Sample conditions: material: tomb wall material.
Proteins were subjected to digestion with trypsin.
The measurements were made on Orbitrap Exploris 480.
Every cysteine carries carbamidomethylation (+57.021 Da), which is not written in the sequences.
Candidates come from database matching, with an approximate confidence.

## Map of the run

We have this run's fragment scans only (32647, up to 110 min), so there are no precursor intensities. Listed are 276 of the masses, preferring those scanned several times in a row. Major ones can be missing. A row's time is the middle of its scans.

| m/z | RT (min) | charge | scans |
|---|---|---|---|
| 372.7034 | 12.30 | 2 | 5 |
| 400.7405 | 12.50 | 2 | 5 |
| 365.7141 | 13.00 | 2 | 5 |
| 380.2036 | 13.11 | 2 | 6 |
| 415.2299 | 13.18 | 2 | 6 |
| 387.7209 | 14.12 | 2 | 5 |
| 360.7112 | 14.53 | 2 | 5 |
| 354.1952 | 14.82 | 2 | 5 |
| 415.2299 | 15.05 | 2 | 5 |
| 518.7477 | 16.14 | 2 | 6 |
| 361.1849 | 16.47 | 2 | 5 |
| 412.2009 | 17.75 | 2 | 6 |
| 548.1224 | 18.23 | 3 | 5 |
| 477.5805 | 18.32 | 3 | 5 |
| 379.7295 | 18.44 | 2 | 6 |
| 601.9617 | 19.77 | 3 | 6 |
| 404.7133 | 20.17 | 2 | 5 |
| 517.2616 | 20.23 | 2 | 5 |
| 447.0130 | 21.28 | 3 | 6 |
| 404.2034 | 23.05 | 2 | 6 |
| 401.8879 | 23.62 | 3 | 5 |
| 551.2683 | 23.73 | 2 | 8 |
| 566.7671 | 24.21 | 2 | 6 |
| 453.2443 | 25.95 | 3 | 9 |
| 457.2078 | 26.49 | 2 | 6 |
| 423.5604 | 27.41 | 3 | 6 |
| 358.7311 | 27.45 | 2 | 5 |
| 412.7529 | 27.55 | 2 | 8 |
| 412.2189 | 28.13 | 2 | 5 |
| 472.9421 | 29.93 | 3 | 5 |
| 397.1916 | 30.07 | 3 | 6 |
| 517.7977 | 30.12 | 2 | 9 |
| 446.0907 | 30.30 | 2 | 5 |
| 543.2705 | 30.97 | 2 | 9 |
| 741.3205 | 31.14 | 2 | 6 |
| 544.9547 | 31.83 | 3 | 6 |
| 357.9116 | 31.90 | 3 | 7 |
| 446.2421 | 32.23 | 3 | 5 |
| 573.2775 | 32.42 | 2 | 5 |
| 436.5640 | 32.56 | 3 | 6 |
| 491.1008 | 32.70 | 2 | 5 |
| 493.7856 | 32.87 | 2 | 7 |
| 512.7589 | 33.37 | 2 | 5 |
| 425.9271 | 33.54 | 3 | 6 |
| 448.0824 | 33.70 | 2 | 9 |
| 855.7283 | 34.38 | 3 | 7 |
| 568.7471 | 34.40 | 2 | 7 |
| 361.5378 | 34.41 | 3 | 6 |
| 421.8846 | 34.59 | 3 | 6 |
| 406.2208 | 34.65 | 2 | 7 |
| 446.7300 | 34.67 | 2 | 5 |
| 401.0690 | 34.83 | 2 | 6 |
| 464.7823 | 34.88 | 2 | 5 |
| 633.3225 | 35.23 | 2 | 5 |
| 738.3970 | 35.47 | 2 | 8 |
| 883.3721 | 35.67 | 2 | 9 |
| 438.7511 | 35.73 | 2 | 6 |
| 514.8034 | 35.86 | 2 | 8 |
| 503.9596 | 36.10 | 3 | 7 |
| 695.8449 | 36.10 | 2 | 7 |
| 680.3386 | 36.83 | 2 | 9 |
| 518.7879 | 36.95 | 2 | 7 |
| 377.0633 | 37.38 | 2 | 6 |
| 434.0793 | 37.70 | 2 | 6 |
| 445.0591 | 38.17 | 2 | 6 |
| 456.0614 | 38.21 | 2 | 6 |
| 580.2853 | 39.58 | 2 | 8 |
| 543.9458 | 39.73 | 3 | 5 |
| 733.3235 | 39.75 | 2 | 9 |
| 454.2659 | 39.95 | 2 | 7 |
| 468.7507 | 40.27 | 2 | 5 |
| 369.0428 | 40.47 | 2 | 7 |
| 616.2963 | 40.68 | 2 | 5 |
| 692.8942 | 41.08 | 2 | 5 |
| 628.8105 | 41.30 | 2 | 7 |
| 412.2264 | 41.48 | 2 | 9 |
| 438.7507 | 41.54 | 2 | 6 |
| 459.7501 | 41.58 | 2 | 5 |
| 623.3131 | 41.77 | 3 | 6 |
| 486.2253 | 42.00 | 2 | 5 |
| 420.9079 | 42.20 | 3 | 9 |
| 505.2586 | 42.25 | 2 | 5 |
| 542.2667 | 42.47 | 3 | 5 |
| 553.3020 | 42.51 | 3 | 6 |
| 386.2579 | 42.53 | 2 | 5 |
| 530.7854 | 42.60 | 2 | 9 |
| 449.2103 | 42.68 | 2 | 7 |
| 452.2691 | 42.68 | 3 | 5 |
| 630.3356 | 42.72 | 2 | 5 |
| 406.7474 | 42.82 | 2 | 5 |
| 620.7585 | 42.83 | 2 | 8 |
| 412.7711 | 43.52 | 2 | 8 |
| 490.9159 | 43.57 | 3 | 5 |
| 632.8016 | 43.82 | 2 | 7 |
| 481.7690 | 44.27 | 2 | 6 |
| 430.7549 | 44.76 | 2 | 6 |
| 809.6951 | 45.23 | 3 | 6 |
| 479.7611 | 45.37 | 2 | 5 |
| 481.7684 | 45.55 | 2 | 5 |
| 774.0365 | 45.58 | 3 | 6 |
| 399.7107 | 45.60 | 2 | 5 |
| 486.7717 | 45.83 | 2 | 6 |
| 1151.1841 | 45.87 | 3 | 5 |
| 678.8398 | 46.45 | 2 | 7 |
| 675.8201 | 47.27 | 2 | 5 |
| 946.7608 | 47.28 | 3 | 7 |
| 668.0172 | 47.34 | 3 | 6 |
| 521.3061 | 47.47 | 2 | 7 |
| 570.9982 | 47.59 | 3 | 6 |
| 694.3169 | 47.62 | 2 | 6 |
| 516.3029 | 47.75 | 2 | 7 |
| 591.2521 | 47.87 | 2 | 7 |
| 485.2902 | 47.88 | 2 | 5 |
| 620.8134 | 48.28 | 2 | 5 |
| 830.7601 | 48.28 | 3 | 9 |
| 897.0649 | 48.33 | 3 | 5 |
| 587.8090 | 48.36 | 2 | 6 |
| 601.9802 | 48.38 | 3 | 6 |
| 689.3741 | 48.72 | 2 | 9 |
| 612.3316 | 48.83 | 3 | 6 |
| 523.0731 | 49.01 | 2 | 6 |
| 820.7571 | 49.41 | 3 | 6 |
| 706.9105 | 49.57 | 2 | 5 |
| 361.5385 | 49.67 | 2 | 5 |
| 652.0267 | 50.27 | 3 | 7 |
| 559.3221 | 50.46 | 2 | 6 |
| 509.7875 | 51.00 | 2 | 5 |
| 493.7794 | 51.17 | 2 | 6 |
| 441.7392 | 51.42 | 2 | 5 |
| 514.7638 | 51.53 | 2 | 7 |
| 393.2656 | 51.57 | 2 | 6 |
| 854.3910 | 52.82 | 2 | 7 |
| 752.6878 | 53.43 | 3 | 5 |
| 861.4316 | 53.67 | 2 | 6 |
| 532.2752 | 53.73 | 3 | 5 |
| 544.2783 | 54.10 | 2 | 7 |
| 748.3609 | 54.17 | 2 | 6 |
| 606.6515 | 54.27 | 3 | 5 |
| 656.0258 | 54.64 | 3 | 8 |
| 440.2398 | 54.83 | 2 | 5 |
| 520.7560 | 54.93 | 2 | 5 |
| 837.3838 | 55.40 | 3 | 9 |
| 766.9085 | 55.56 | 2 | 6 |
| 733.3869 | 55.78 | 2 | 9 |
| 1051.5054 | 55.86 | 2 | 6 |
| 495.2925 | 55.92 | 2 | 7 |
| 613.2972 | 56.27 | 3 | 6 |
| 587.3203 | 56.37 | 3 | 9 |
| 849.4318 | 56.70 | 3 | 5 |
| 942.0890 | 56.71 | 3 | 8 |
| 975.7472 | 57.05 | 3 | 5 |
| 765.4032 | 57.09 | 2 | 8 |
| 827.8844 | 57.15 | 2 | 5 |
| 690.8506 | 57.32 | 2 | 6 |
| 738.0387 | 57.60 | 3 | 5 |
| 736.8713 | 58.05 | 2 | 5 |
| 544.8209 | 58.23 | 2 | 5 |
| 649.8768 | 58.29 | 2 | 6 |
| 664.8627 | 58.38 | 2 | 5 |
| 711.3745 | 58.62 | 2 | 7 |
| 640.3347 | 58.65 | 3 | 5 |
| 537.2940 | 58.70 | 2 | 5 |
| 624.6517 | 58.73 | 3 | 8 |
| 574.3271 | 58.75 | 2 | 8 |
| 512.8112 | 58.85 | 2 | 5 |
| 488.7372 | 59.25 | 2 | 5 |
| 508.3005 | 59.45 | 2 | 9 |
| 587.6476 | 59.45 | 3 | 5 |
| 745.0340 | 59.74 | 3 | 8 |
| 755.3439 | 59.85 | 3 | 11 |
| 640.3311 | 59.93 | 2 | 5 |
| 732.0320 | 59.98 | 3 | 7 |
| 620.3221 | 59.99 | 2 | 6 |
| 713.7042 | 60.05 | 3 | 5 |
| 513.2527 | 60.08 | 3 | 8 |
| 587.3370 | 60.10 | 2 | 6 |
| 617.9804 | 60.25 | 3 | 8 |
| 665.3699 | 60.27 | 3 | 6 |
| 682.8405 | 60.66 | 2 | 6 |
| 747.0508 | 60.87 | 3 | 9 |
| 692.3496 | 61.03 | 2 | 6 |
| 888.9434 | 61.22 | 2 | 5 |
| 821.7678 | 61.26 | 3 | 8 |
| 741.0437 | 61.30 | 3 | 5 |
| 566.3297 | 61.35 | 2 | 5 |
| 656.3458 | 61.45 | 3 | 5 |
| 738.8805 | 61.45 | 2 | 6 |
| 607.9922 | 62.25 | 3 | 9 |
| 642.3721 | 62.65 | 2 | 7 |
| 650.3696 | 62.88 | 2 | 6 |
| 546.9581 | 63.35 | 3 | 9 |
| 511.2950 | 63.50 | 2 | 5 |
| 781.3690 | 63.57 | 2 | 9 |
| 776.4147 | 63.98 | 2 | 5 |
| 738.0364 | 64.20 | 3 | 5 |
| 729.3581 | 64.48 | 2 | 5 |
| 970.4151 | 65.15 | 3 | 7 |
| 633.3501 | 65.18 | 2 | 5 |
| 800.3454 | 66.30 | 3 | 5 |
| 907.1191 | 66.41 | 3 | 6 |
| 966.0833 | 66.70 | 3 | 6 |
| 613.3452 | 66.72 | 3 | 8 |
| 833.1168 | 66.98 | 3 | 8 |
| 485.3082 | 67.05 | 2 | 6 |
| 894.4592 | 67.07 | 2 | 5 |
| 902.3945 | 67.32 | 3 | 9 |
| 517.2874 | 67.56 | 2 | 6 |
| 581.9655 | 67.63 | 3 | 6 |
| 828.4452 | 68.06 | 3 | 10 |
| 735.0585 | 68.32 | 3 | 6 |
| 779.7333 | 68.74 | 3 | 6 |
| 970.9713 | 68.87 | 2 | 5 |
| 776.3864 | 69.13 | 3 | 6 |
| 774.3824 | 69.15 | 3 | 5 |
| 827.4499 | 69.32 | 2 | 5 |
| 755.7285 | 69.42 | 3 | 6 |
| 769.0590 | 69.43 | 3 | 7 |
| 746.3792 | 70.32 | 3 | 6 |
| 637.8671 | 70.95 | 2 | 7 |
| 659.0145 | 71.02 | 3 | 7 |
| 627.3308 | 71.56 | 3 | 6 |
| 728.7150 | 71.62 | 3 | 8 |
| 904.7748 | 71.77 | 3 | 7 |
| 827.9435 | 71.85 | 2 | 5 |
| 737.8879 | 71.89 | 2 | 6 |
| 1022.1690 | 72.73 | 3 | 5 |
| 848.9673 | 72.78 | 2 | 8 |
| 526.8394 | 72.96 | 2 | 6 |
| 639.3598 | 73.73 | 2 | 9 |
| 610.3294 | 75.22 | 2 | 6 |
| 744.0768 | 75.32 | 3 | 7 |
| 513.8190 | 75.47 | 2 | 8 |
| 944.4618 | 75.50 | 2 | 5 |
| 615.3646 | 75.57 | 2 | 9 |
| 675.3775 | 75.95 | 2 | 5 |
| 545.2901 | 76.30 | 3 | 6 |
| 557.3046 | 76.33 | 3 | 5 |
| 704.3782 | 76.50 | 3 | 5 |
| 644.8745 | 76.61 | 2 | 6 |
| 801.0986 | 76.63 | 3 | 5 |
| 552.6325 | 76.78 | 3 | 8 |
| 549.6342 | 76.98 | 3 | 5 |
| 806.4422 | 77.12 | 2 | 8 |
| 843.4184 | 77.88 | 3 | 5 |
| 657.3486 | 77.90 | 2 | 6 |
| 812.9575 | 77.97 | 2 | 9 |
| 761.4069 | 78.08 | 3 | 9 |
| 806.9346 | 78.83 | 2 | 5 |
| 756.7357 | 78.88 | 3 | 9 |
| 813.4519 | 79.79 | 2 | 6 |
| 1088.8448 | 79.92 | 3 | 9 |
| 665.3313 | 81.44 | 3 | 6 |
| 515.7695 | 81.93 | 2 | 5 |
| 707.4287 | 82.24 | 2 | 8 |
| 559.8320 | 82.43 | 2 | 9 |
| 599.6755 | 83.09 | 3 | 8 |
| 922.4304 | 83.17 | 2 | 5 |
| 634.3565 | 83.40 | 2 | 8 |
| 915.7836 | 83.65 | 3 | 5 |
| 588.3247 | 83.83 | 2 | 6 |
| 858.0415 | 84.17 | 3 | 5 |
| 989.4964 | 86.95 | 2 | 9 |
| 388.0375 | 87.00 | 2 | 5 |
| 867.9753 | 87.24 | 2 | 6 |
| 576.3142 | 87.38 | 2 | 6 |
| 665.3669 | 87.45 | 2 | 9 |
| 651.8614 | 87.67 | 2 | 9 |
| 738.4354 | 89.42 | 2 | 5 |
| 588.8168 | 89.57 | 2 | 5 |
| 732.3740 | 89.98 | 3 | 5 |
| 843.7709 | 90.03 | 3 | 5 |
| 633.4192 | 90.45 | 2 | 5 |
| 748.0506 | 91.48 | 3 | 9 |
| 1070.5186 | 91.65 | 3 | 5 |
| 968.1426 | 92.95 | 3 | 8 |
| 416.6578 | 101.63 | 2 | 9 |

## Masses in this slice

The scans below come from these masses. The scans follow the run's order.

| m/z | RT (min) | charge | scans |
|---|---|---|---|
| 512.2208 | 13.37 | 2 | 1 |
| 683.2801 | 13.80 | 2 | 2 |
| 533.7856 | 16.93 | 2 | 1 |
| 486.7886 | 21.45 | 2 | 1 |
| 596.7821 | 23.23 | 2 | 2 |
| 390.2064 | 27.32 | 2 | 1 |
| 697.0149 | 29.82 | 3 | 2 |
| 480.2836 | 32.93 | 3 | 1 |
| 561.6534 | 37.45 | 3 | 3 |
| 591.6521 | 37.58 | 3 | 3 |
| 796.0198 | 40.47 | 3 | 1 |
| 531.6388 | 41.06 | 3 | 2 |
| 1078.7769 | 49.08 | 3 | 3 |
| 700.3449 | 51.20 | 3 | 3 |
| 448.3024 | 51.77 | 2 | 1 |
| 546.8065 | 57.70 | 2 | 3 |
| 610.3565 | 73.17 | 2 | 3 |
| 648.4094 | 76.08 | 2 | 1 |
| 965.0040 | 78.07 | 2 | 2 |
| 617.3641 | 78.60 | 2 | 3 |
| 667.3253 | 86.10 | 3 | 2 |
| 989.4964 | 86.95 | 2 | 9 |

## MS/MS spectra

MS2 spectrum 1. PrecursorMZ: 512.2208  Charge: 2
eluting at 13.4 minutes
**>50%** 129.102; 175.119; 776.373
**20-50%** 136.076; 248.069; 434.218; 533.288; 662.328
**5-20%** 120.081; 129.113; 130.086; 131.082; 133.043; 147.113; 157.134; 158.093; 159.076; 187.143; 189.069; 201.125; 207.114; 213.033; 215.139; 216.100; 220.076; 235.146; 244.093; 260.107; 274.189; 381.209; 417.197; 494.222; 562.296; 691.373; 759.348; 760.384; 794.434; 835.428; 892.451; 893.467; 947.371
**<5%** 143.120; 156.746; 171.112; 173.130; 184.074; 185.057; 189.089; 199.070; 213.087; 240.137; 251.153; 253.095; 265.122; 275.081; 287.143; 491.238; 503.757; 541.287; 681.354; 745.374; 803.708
First choice: SCNEVCVR
How sure: secure
Interpreted peaks: R immonium (129.11) | C(cam) immonium (133.04) | y1-NH3 (158.09) | y1 (175.12) | internal NE-CO (216.10) | a2 (220.08) | internal NE (244.09) | b2 (248.07) | internal VC (260.11) | y2 (274.19) | internal CN (275.08) | y3-NH3 (417.20) | y3 (434.22) | y4 (533.29) | y5 (662.33) | y6-NH3 (759.35) | y6 (776.37)

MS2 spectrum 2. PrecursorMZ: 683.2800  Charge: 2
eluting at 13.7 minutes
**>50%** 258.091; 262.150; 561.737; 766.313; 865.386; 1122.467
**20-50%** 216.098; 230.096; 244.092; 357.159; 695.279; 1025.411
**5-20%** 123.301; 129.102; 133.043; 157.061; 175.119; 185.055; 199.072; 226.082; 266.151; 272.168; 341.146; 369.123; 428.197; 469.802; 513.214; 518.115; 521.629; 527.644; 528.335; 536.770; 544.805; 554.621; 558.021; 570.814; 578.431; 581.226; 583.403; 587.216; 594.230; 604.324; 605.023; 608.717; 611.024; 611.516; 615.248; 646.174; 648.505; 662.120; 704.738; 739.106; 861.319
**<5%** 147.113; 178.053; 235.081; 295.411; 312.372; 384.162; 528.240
First choice: NEPCVATCGDSR
How sure: secure
Interpreted peaks: C(cam) immonium (133.04) | y1 (175.12) | a2 (216.10) | b2-H2O (226.08) | internal PC-CO (230.10) | b2 (244.09) | internal PC (258.09) | y2 (262.15) | b3 (341.15) | internal PCV (357.16) | internal PCVA (428.20) | y9^2 (513.21) | y10^2 (561.74) | y5 (594.23) | y6 (695.28) | y7 (766.31) | y8 (865.39) | y9 (1025.41) | y10 (1122.47)

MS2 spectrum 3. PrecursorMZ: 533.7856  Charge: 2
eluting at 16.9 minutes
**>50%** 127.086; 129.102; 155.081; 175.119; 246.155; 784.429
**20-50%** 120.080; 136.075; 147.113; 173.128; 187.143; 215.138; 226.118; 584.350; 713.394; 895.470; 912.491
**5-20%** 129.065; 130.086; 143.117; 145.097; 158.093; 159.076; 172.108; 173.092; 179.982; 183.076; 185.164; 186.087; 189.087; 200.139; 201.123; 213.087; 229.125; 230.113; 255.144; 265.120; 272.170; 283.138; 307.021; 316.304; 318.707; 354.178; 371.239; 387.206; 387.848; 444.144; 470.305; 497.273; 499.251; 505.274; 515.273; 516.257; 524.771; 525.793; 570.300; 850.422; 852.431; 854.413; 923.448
First choice: GPQAENVRPV
How sure: secure
Interpreted peaks: a2 (127.09) | b2 (155.08) | y2 (215.14) | a3 (255.14) | b3 (283.14) | b4 (354.18) | y3 (371.24) | y4 (470.31) | y9^2 (505.27) | y5 (584.35) | y6 (713.39) | y7 (784.43) | b8 (852.43) | y8-NH3 (895.47) | y8 (912.49)

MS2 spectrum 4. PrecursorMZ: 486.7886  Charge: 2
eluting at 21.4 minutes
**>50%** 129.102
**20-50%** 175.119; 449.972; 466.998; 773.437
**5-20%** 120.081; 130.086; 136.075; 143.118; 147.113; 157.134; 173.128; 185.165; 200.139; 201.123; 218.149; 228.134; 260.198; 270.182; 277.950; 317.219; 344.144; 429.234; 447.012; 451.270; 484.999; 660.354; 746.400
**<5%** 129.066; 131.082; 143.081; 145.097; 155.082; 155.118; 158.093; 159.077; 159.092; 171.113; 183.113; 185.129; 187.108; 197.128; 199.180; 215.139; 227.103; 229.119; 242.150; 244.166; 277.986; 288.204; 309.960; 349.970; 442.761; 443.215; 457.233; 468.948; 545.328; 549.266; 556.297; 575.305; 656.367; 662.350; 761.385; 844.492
First choice: KAVVEELGK
How sure: uncertain
Next best: KAVEDIVAK - outside chance
More than one sequence is compatible with the scan.
Interpreted peaks, taking the likeliest candidate: y1-H2O (129.10) | y1-NH3 (130.09) | y1 (147.11) | b2-NH3 (183.11) | y2-NH3 (187.11) | b2 (200.14) | y3 (317.22) | y4-NH3 (429.23) | y5 (575.31) | b6 (656.37) | y7 (773.44) | y8 (844.49)

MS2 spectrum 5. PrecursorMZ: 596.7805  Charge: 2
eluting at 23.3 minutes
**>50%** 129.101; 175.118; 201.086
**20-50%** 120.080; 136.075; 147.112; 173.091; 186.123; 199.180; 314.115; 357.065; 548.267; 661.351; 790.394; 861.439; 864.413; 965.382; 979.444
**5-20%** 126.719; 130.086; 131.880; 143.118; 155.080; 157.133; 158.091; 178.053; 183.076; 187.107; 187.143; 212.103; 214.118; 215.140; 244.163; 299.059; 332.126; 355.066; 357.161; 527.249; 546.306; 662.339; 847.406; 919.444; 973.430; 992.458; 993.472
First choice: no peptide assigned

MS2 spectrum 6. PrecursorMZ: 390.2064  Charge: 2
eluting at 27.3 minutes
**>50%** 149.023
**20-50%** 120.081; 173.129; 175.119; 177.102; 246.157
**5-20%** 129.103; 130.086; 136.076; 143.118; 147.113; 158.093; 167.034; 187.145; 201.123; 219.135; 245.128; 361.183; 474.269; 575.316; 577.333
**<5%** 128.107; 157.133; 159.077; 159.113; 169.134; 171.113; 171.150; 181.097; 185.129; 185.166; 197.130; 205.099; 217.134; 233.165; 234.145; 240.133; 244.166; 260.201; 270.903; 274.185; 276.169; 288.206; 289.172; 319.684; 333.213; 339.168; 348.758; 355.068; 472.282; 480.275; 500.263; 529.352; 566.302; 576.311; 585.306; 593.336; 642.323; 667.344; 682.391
First choice: unidentified

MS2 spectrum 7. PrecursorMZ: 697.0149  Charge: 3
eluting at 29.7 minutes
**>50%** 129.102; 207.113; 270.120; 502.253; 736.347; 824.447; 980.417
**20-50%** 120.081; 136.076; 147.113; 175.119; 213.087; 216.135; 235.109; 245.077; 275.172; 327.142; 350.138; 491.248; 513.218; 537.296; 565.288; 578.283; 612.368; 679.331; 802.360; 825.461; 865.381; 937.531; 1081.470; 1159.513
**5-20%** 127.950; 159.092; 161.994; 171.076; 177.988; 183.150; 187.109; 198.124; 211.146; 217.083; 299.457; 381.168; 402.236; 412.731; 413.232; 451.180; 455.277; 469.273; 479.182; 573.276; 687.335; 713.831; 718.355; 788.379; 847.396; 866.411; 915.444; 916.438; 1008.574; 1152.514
First choice: VSSKPIPDLATDEGTSTDGAK
How sure: secure
Interpreted peaks: y1-H2O (129.10) | y1 (147.11) | b2 (187.11) | y3 (275.17) | b4 (402.24) | b8^2 (412.73) | b9^2 (469.27) | y5 (491.25) | y6 (578.28) | b6 (612.37) | y7 (679.33) | y8 (736.35) | b8 (824.45) | y9-H2O (847.40) | y9 (865.38) | b9 (937.53) | y10 (980.42) | b10 (1008.57) | y11 (1081.47) | y12 (1152.51)

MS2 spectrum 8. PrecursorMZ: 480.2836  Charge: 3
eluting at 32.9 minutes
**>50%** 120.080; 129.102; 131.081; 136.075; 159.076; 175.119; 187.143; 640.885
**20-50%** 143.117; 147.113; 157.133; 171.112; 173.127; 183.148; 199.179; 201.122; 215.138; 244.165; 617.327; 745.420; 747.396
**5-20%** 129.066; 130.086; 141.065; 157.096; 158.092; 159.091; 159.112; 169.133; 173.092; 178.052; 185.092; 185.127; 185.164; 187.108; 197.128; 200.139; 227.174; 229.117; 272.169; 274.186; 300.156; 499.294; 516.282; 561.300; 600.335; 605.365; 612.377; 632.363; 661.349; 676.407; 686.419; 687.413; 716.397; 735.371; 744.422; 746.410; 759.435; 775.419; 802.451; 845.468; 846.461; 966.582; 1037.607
First choice: SAAVR(me)IPITGTNPK
How sure: probable
Interpreted peaks: y1-H2O (129.10) | y1-NH3 (130.09) | a2 (131.08) | b2-H2O (141.07) | y1 (147.11) | b2 (159.08) | y2 (244.17) | y6-H2O^2 (300.16) | b5 (499.29) | y5 (516.28) | y11^2 (605.37) | b6 (612.38) | y6 (617.33) | y12-NH3^2 (632.36) | y12^2 (640.89) | y13^2 (676.41)

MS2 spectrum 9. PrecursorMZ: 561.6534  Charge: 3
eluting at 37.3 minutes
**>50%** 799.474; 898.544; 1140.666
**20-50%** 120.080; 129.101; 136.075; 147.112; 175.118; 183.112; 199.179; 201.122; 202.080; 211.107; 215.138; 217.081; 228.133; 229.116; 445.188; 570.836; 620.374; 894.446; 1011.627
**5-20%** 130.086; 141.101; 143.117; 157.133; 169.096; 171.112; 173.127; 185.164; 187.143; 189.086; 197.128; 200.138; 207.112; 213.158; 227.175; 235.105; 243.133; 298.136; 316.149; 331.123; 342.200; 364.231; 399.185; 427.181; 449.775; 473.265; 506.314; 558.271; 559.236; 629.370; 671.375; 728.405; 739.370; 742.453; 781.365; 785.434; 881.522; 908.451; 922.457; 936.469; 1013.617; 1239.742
First choice: INSEVEIVGIRPTQK
How sure: secure
Interpreted peaks: y1-H2O (129.10) | y1-NH3 (130.09) | internal GI-CO (143.12) | y1 (147.11) | internal GI (171.11) | internal IV-CO (185.16) | internal SE-CO (189.09) | a2 (200.14) | internal EV-CO (201.12) | internal NS (202.08) | b2-NH3 (211.11) | internal IV (213.16) | internal EI-CO (215.14) | internal SE (217.08) | b2 (228.13) | internal EV (229.12) | internal EI (243.13) | b3-NH3 (298.14) | internal SEV (316.15) | internal NSE (331.12) | internal VEI (342.20) | b4-NH3 (427.18) | internal SEVE (445.19) | y8^2 (449.78) | y4 (473.27) | y9^2 (506.31) | y10^2 (570.84) | y11^2 (620.37) | y5 (629.37) | y13^2 (728.41) | y6 (742.45) | y14^2 (785.43) | y7 (799.47) | y8-NH3 (881.52) | y8 (898.54) | y9 (1011.63) | y10 (1140.67) | y11 (1239.74)

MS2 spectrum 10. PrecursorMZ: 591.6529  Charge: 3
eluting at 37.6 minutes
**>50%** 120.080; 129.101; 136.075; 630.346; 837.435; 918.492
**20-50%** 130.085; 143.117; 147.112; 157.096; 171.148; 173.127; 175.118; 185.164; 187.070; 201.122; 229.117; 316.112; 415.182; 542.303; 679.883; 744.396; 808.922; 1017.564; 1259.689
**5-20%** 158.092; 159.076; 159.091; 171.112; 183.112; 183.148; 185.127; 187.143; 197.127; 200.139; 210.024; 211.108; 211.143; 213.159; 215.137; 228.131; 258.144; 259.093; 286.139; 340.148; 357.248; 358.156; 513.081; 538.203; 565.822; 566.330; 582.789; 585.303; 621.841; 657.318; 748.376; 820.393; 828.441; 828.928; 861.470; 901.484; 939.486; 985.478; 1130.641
First choice: VGEEVEIVGIRETSQK
How sure: secure
Interpreted peaks: a2 (129.10) | y1-NH3 (130.09) | internal GI-CO (143.12) | y1 (147.11) | b2 (157.10) | internal GE-CO (159.08) | internal GI (171.11) | internal IV-CO (185.16) | internal GE (187.07) | internal EV-CO (201.12) | internal EV-H2O (211.11) | internal IV (213.16) | internal EV (229.12) | a3 (258.14) | internal EE (259.09) | b3 (286.14) | internal GEE (316.11) | internal EEV-H2O (340.15) | internal EEV (358.16) | b4 (415.18) | y10^2 (565.82) | y11-NH3^2 (621.84) | y11^2 (630.35) | y12^2 (679.88) | y13^2 (744.40) | y6 (748.38) | y14^2 (808.92) | y15-H2O^2 (828.44) | y15-NH3^2 (828.93) | y15^2 (837.44) | y7 (861.47) | y8 (918.49) | y9 (1017.56) | y10 (1130.64) | y11 (1259.69)

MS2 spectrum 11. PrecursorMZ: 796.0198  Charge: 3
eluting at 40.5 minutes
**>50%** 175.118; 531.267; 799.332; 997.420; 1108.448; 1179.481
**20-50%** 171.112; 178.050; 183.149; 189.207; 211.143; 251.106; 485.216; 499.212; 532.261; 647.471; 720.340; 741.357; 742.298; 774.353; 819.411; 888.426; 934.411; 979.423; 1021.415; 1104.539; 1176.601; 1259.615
First choice: VPCQPCGPTPLASSCNEPCVR
How sure: secure
Interpreted peaks: y1 (175.12) | internal PL-CO (183.15) | internal PL (211.14) | b4 (485.22) | y4 (531.27) | b6 (742.30) | y6 (774.35) | b9 (997.42) | y8 (1021.42) | y9 (1108.45) | y10 (1179.48)

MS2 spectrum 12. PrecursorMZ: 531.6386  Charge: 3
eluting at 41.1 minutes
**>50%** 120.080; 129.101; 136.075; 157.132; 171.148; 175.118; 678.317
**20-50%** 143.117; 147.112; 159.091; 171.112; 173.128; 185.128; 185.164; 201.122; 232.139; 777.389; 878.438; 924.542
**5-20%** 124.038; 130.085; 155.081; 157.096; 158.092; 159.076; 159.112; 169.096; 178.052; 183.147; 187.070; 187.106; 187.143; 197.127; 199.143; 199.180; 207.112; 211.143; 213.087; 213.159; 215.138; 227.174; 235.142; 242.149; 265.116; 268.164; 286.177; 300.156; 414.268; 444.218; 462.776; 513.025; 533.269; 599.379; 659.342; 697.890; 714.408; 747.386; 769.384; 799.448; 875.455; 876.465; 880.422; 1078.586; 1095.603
First choice: VVDALGNPIDGKGPLK
How sure: probable
Interpreted peaks: y1-H2O (129.10) | y1-NH3 (130.09) | y1 (147.11) | a2 (171.15) | b2 (199.14) | internal ALG (242.15) | internal GPL (268.16) | a3 (286.18) | internal DAL (300.16) | y4 (414.27) | y9^2 (462.78) | y6 (599.38) | y7 (714.41) | y9 (924.54) | y11-NH3 (1078.59) | y11 (1095.60)

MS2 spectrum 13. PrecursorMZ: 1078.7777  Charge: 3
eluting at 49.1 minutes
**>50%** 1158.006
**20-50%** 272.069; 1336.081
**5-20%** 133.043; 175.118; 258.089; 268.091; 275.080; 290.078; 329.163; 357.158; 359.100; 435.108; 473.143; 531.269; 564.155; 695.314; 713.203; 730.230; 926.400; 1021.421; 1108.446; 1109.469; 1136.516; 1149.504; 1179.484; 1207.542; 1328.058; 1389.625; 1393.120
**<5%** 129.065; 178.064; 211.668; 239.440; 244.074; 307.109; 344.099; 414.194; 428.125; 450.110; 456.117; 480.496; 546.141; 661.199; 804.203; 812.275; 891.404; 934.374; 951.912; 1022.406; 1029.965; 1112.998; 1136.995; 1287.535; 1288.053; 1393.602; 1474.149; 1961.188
First choice: (ac)-SCCNPCVPCRPCGPTPLASSCNEPCVR
How sure: secure
Interpreted peaks: C(cam) immonium (133.04) | y1 (175.12) | internal PC (258.09) | b2-H2O (272.07) | internal CN (275.08) | b2 (290.08) | internal PCV (357.16) | internal PCR (414.19) | internal CCN (435.11) | b3 (450.11) | y4 (531.27) | b4-H2O (546.14) | b4 (564.16) | b5 (661.20) | y12^2 (695.31) | b6-NH3 (804.20) | y8 (1021.42) | y9 (1108.45) | y19^2 (1109.47) | y20-NH3^2 (1149.50) | y20^2 (1158.01) | y10 (1179.48) | y21^2 (1207.54) | y23^2 (1336.08) | y12 (1389.63)

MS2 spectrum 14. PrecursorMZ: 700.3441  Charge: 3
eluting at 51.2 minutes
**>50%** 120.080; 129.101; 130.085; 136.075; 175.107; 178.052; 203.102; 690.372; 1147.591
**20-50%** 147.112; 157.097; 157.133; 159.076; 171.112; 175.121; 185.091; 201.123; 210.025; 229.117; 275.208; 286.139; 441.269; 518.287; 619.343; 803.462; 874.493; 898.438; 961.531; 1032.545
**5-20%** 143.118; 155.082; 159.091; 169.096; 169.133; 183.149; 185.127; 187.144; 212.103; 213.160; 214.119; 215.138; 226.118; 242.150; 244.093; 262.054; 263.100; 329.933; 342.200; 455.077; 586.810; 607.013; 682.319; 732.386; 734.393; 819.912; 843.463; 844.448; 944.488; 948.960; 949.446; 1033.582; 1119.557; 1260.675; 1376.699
First choice: TTTGTDFDLDASAIATGADKK
How sure: secure
Interpreted peaks: F immonium (120.08) | y1-H2O (129.10) | y1-NH3 (130.09) | y1 (147.11) | internal AI-CO (157.13) | internal TG (159.08) | a2 (175.11) | b2-H2O (185.09) | internal AI (185.13) | internal DL-CO (201.12) | b2 (203.10) | internal DL (229.12) | internal GAD (244.09) | internal DF (263.10) | y2 (275.21) | b3-H2O (286.14) | y5 (518.29) | y6 (619.34) | y7 (690.37) | y8 (803.46) | y9 (874.49) | y18^2 (898.44) | y10-NH3 (944.49) | y19^2 (948.96) | y10 (961.53) | y12 (1147.59) | y13 (1260.68)

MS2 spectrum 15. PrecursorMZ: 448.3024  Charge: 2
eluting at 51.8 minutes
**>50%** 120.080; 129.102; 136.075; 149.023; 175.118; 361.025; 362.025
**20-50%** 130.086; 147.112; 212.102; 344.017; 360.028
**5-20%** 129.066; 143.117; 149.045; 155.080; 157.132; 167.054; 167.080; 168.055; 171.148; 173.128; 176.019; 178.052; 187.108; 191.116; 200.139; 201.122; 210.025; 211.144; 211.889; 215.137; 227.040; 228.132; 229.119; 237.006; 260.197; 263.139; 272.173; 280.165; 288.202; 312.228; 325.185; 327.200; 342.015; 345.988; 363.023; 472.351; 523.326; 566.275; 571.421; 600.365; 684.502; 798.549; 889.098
First choice: PNIVVLIK
How sure: secure
Interpreted peaks: y1-H2O (129.10) | y1-NH3 (130.09) | y1 (147.11) | b2 (212.10) | y2 (260.20) | b3 (325.19) | y4 (472.35) | b5 (523.33) | y5 (571.42) | y6 (684.50) | y7 (798.55)

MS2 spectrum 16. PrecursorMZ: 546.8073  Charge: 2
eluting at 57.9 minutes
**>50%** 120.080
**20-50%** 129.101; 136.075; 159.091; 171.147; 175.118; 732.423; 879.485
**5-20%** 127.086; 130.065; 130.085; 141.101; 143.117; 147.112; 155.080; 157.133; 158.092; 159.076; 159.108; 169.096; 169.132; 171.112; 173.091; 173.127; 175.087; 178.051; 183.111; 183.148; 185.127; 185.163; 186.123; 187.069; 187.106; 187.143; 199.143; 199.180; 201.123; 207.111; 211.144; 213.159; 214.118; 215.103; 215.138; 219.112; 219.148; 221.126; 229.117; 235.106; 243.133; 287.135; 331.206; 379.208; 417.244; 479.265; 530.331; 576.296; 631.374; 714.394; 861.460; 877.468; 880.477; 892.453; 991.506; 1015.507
First choice: GGVFTTLIER
How sure: secure
Interpreted peaks: F immonium (120.08) | y1-NH3 (158.09) | y1 (175.12) | a3 (186.12) | b3 (214.12) | y2-NH3 (287.14) | y3 (417.24) | y4 (530.33) | y5 (631.37) | y6 (732.42) | y7 (879.49)

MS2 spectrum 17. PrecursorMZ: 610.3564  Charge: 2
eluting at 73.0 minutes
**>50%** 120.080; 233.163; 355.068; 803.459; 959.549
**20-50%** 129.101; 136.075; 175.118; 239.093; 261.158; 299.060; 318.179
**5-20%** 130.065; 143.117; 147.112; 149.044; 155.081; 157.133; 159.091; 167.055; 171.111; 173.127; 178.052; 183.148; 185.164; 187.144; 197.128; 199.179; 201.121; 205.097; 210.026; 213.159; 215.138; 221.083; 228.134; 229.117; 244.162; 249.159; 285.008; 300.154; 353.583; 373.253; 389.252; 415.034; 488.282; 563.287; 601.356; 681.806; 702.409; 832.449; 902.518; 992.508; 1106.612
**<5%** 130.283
First choice: LFGVTTLDVVR
How sure: secure
Interpreted peaks: F immonium (120.08) | internal VT-CO (173.13) | y1 (175.12) | internal TL-CO (187.14) | internal TL-H2O (197.13) | internal VT (201.12) | internal FG (205.10) | internal TL (215.14) | internal LD (229.12) | a2 (233.16) | b2 (261.16) | b3 (318.18) | y3 (373.25) | y4 (488.28) | y5 (601.36) | y6 (702.41) | y7 (803.46) | y8 (902.52) | y9 (959.55) | y10 (1106.61)

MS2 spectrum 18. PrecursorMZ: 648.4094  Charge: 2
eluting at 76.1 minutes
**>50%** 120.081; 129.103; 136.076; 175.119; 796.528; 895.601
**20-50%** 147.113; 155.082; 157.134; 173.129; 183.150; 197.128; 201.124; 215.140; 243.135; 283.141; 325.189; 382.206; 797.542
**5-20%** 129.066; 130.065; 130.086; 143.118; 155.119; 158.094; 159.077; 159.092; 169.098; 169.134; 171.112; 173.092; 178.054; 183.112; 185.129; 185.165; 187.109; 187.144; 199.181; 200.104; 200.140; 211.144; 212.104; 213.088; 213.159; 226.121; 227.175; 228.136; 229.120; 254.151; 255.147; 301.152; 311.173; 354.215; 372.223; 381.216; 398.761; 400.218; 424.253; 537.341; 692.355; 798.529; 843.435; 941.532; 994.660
First choice: AGATVVPLNVLLK with an M+1 precursor
How sure: secure
Interpreted peaks: b2 (129.07) | y1-H2O (129.10) | y1-NH3 (130.09) | y1 (147.11) | b3 (200.10) | b4-H2O (283.14) | b4 (301.15) | internal PLN (325.19) | a5 (372.22) | b5-H2O (382.21) | b5 (400.22) | internal VPLN (424.25) | internal PLNVL (537.34) | y7 (796.53) | y8 (895.60) | y9 (994.66)

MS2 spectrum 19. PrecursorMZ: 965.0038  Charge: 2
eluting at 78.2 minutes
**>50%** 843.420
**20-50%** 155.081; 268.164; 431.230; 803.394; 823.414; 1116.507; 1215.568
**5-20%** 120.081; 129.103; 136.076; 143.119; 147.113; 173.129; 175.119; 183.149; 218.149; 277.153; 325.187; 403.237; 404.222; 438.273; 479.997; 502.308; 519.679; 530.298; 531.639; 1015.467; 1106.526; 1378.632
First choice: LGIPGLYVTGDPGAVDDAAK
How sure: secure
Interpreted peaks: y1-H2O (129.10) | Y immonium (136.08) | a2 (143.12) | y1 (147.11) | internal PG (155.08) | y2 (218.15) | internal GIP (268.16) | internal LY (277.15) | internal GIPG (325.19) | y4 (404.22) | internal PGLY (431.23) | b5 (438.27) | internal PGLYV (530.30) | y17^2 (823.41) | y9 (843.42) | y11 (1015.47) | y12 (1116.51) | y13 (1215.57) | y14 (1378.63)

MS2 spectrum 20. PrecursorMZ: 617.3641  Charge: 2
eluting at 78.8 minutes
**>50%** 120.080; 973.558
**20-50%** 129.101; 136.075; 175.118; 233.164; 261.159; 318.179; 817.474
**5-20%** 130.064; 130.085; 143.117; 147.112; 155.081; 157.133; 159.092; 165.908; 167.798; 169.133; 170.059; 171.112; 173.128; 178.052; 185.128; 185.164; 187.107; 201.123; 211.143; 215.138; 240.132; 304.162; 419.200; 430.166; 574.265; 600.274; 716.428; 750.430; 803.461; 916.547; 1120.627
First choice: no peptide assigned

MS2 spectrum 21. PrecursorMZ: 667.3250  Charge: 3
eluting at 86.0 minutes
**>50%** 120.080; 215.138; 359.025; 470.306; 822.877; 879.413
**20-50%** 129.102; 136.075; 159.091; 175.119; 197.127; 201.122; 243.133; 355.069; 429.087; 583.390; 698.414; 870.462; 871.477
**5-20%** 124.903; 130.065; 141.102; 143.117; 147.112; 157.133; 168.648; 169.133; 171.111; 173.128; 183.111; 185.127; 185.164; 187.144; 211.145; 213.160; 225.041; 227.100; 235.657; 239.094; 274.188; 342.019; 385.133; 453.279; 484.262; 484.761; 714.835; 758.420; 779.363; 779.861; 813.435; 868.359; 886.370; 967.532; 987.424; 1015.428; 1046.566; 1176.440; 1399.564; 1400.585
First choice: ELLSEYEFPGDDIPVVR with a sodium ion in place of a proton (+21.982 Da) (unlocalised)
How sure: probable
Interpreted peaks: F immonium (120.08) | Y immonium (136.08) | internal PV-CO (169.13) | internal LS-CO (173.13) | y1 (175.12) | internal LS-H2O (183.11) | internal PV (197.13) | internal LS (201.12) | internal IP (211.15) | a2 (215.14) | y4^2 (235.66) | b2 (243.13) | y2 (274.19) | internal PGDD (385.13) | y4-NH3 (453.28) | y4 (470.31) | y9^2 (484.26) | y9^2 M+1 (484.76) | y5 (583.39) | y6 (698.41) | y12^2 (714.84) | y13^2 (779.36) | y13^2 M+1 (779.86) | y7 (813.44) | y14^2 (822.88) | b7-H2O (868.36) | y8 (870.46) | y15^2 (879.41) | b7 (886.37) | y9 (967.53) | b8-H2O (1015.43) | b12-H2O (1399.56)

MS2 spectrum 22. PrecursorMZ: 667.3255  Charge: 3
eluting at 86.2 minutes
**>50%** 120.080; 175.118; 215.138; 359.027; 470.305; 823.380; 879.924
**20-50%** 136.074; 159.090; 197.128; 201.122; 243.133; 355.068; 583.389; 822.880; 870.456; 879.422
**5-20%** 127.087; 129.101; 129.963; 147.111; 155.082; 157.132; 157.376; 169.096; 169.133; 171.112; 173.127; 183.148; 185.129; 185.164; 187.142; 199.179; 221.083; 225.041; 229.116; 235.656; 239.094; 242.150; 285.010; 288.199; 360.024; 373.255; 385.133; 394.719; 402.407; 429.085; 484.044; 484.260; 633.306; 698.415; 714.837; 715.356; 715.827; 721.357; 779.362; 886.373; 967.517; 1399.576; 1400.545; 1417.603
The same precursor as scan 21 and at about the same time. The peaks in common include scan 21's y6, y8, y9, y9^2, y12^2, y13^2, y14^2 and y15^2.
First choice: ELLSEYEFPGDDIPVVR + a sodium ion in place of a proton (+21.982 Da) (site open)
How sure: probable
Interpreted peaks: F immonium (120.08) | internal PG-CO (127.09) | Y immonium (136.07) | internal PG (155.08) | internal PV-CO (169.13) | internal LS-CO (173.13) | y1 (175.12) | internal PV (197.13) | internal LS (201.12) | a2 (215.14) | internal DI (229.12) | y4^2 (235.66) | b2 (243.13) | y3 (373.26) | internal PGDD (385.13) | y4 (470.31) | y9^2 (484.26) | y5 (583.39) | y11^2 (633.31) | y6 (698.42) | y12^2 (714.84) | y13^2 (779.36) | y14^2 (822.88) | y14^2 M+1 (823.38) | y8 (870.46) | y15^2 (879.42) | y15^2 M+1 (879.92) | b7 (886.37) | y9 (967.52) | b12-H2O (1399.58)

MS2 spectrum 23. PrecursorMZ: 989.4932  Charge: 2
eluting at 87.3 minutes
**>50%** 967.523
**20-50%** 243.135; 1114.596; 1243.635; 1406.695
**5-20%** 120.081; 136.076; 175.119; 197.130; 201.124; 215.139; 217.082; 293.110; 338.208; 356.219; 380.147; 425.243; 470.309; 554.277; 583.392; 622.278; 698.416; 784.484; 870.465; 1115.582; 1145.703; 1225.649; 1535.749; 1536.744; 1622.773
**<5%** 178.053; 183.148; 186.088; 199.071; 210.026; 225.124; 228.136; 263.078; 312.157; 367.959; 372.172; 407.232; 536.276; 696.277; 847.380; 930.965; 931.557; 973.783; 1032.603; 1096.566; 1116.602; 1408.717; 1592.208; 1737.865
Compared with scan 21, this peptide measures about 21.98 Da lighter. Recurring here: scan 21's b2, y1, y4, y5, y6, y8 and y9.
First choice: ELLSEYEFPGDDIPVVR
How sure: secure
Interpreted peaks: F immonium (120.08) | Y immonium (136.08) | y1 (175.12) | internal PV (197.13) | internal SE-H2O (199.07) | internal LS (201.12) | a2 (215.14) | internal SE (217.08) | b2-H2O (225.12) | b2 (243.14) | b3-H2O (338.21) | b3 (356.22) | internal SEY (380.15) | b4-H2O (425.24) | y4 (470.31) | b5-H2O (554.28) | y5 (583.39) | y6 (698.42) | y8 (870.47) | y9 (967.52) | y10 (1114.60) | y11 (1243.64) | y12 (1406.70) | y13 (1535.75) | y13 M+1 (1536.74) | y14 (1622.77)

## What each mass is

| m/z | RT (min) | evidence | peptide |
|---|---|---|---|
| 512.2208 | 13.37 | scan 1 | SCNEVCVR |
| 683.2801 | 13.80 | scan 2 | NEPCVATCGDSR |
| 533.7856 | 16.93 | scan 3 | GPQAENVRPV |
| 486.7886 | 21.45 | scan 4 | KAVVEELGK (only a guess) |
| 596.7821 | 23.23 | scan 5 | unlabelled |
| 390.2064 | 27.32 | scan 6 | unlabelled |
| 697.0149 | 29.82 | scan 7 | VSSKPIPDLATDEGTSTDGAK |
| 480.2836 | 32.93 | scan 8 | SAAVR(me)IPITGTNPK |
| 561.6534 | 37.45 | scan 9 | INSEVEIVGIRPTQK |
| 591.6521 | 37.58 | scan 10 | VGEEVEIVGIRETSQK |
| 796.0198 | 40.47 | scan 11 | VPCQPCGPTPLASSCNEPCVR |
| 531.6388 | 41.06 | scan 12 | VVDALGNPIDGKGPLK |
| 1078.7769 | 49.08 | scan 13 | (ac)-SCCNPCVPCRPCGPTPLASSCNEPCVR |
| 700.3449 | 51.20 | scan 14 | TTTGTDFDLDASAIATGADKK |
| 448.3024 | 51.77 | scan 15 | PNIVVLIK |
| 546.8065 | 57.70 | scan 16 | GGVFTTLIER |
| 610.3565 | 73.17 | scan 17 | LFGVTTLDVVR |
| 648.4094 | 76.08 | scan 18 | AGATVVPLNVLLK with an M+1 precursor |
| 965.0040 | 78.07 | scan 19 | LGIPGLYVTGDPGAVDDAAK |
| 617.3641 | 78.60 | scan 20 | unlabelled |
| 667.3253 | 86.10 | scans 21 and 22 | ELLSEYEFPGDDIPVVR, carrying a sodium ion in place of a proton (+21.982 Da) at an undetermined site |
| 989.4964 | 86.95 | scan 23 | ELLSEYEFPGDDIPVVR |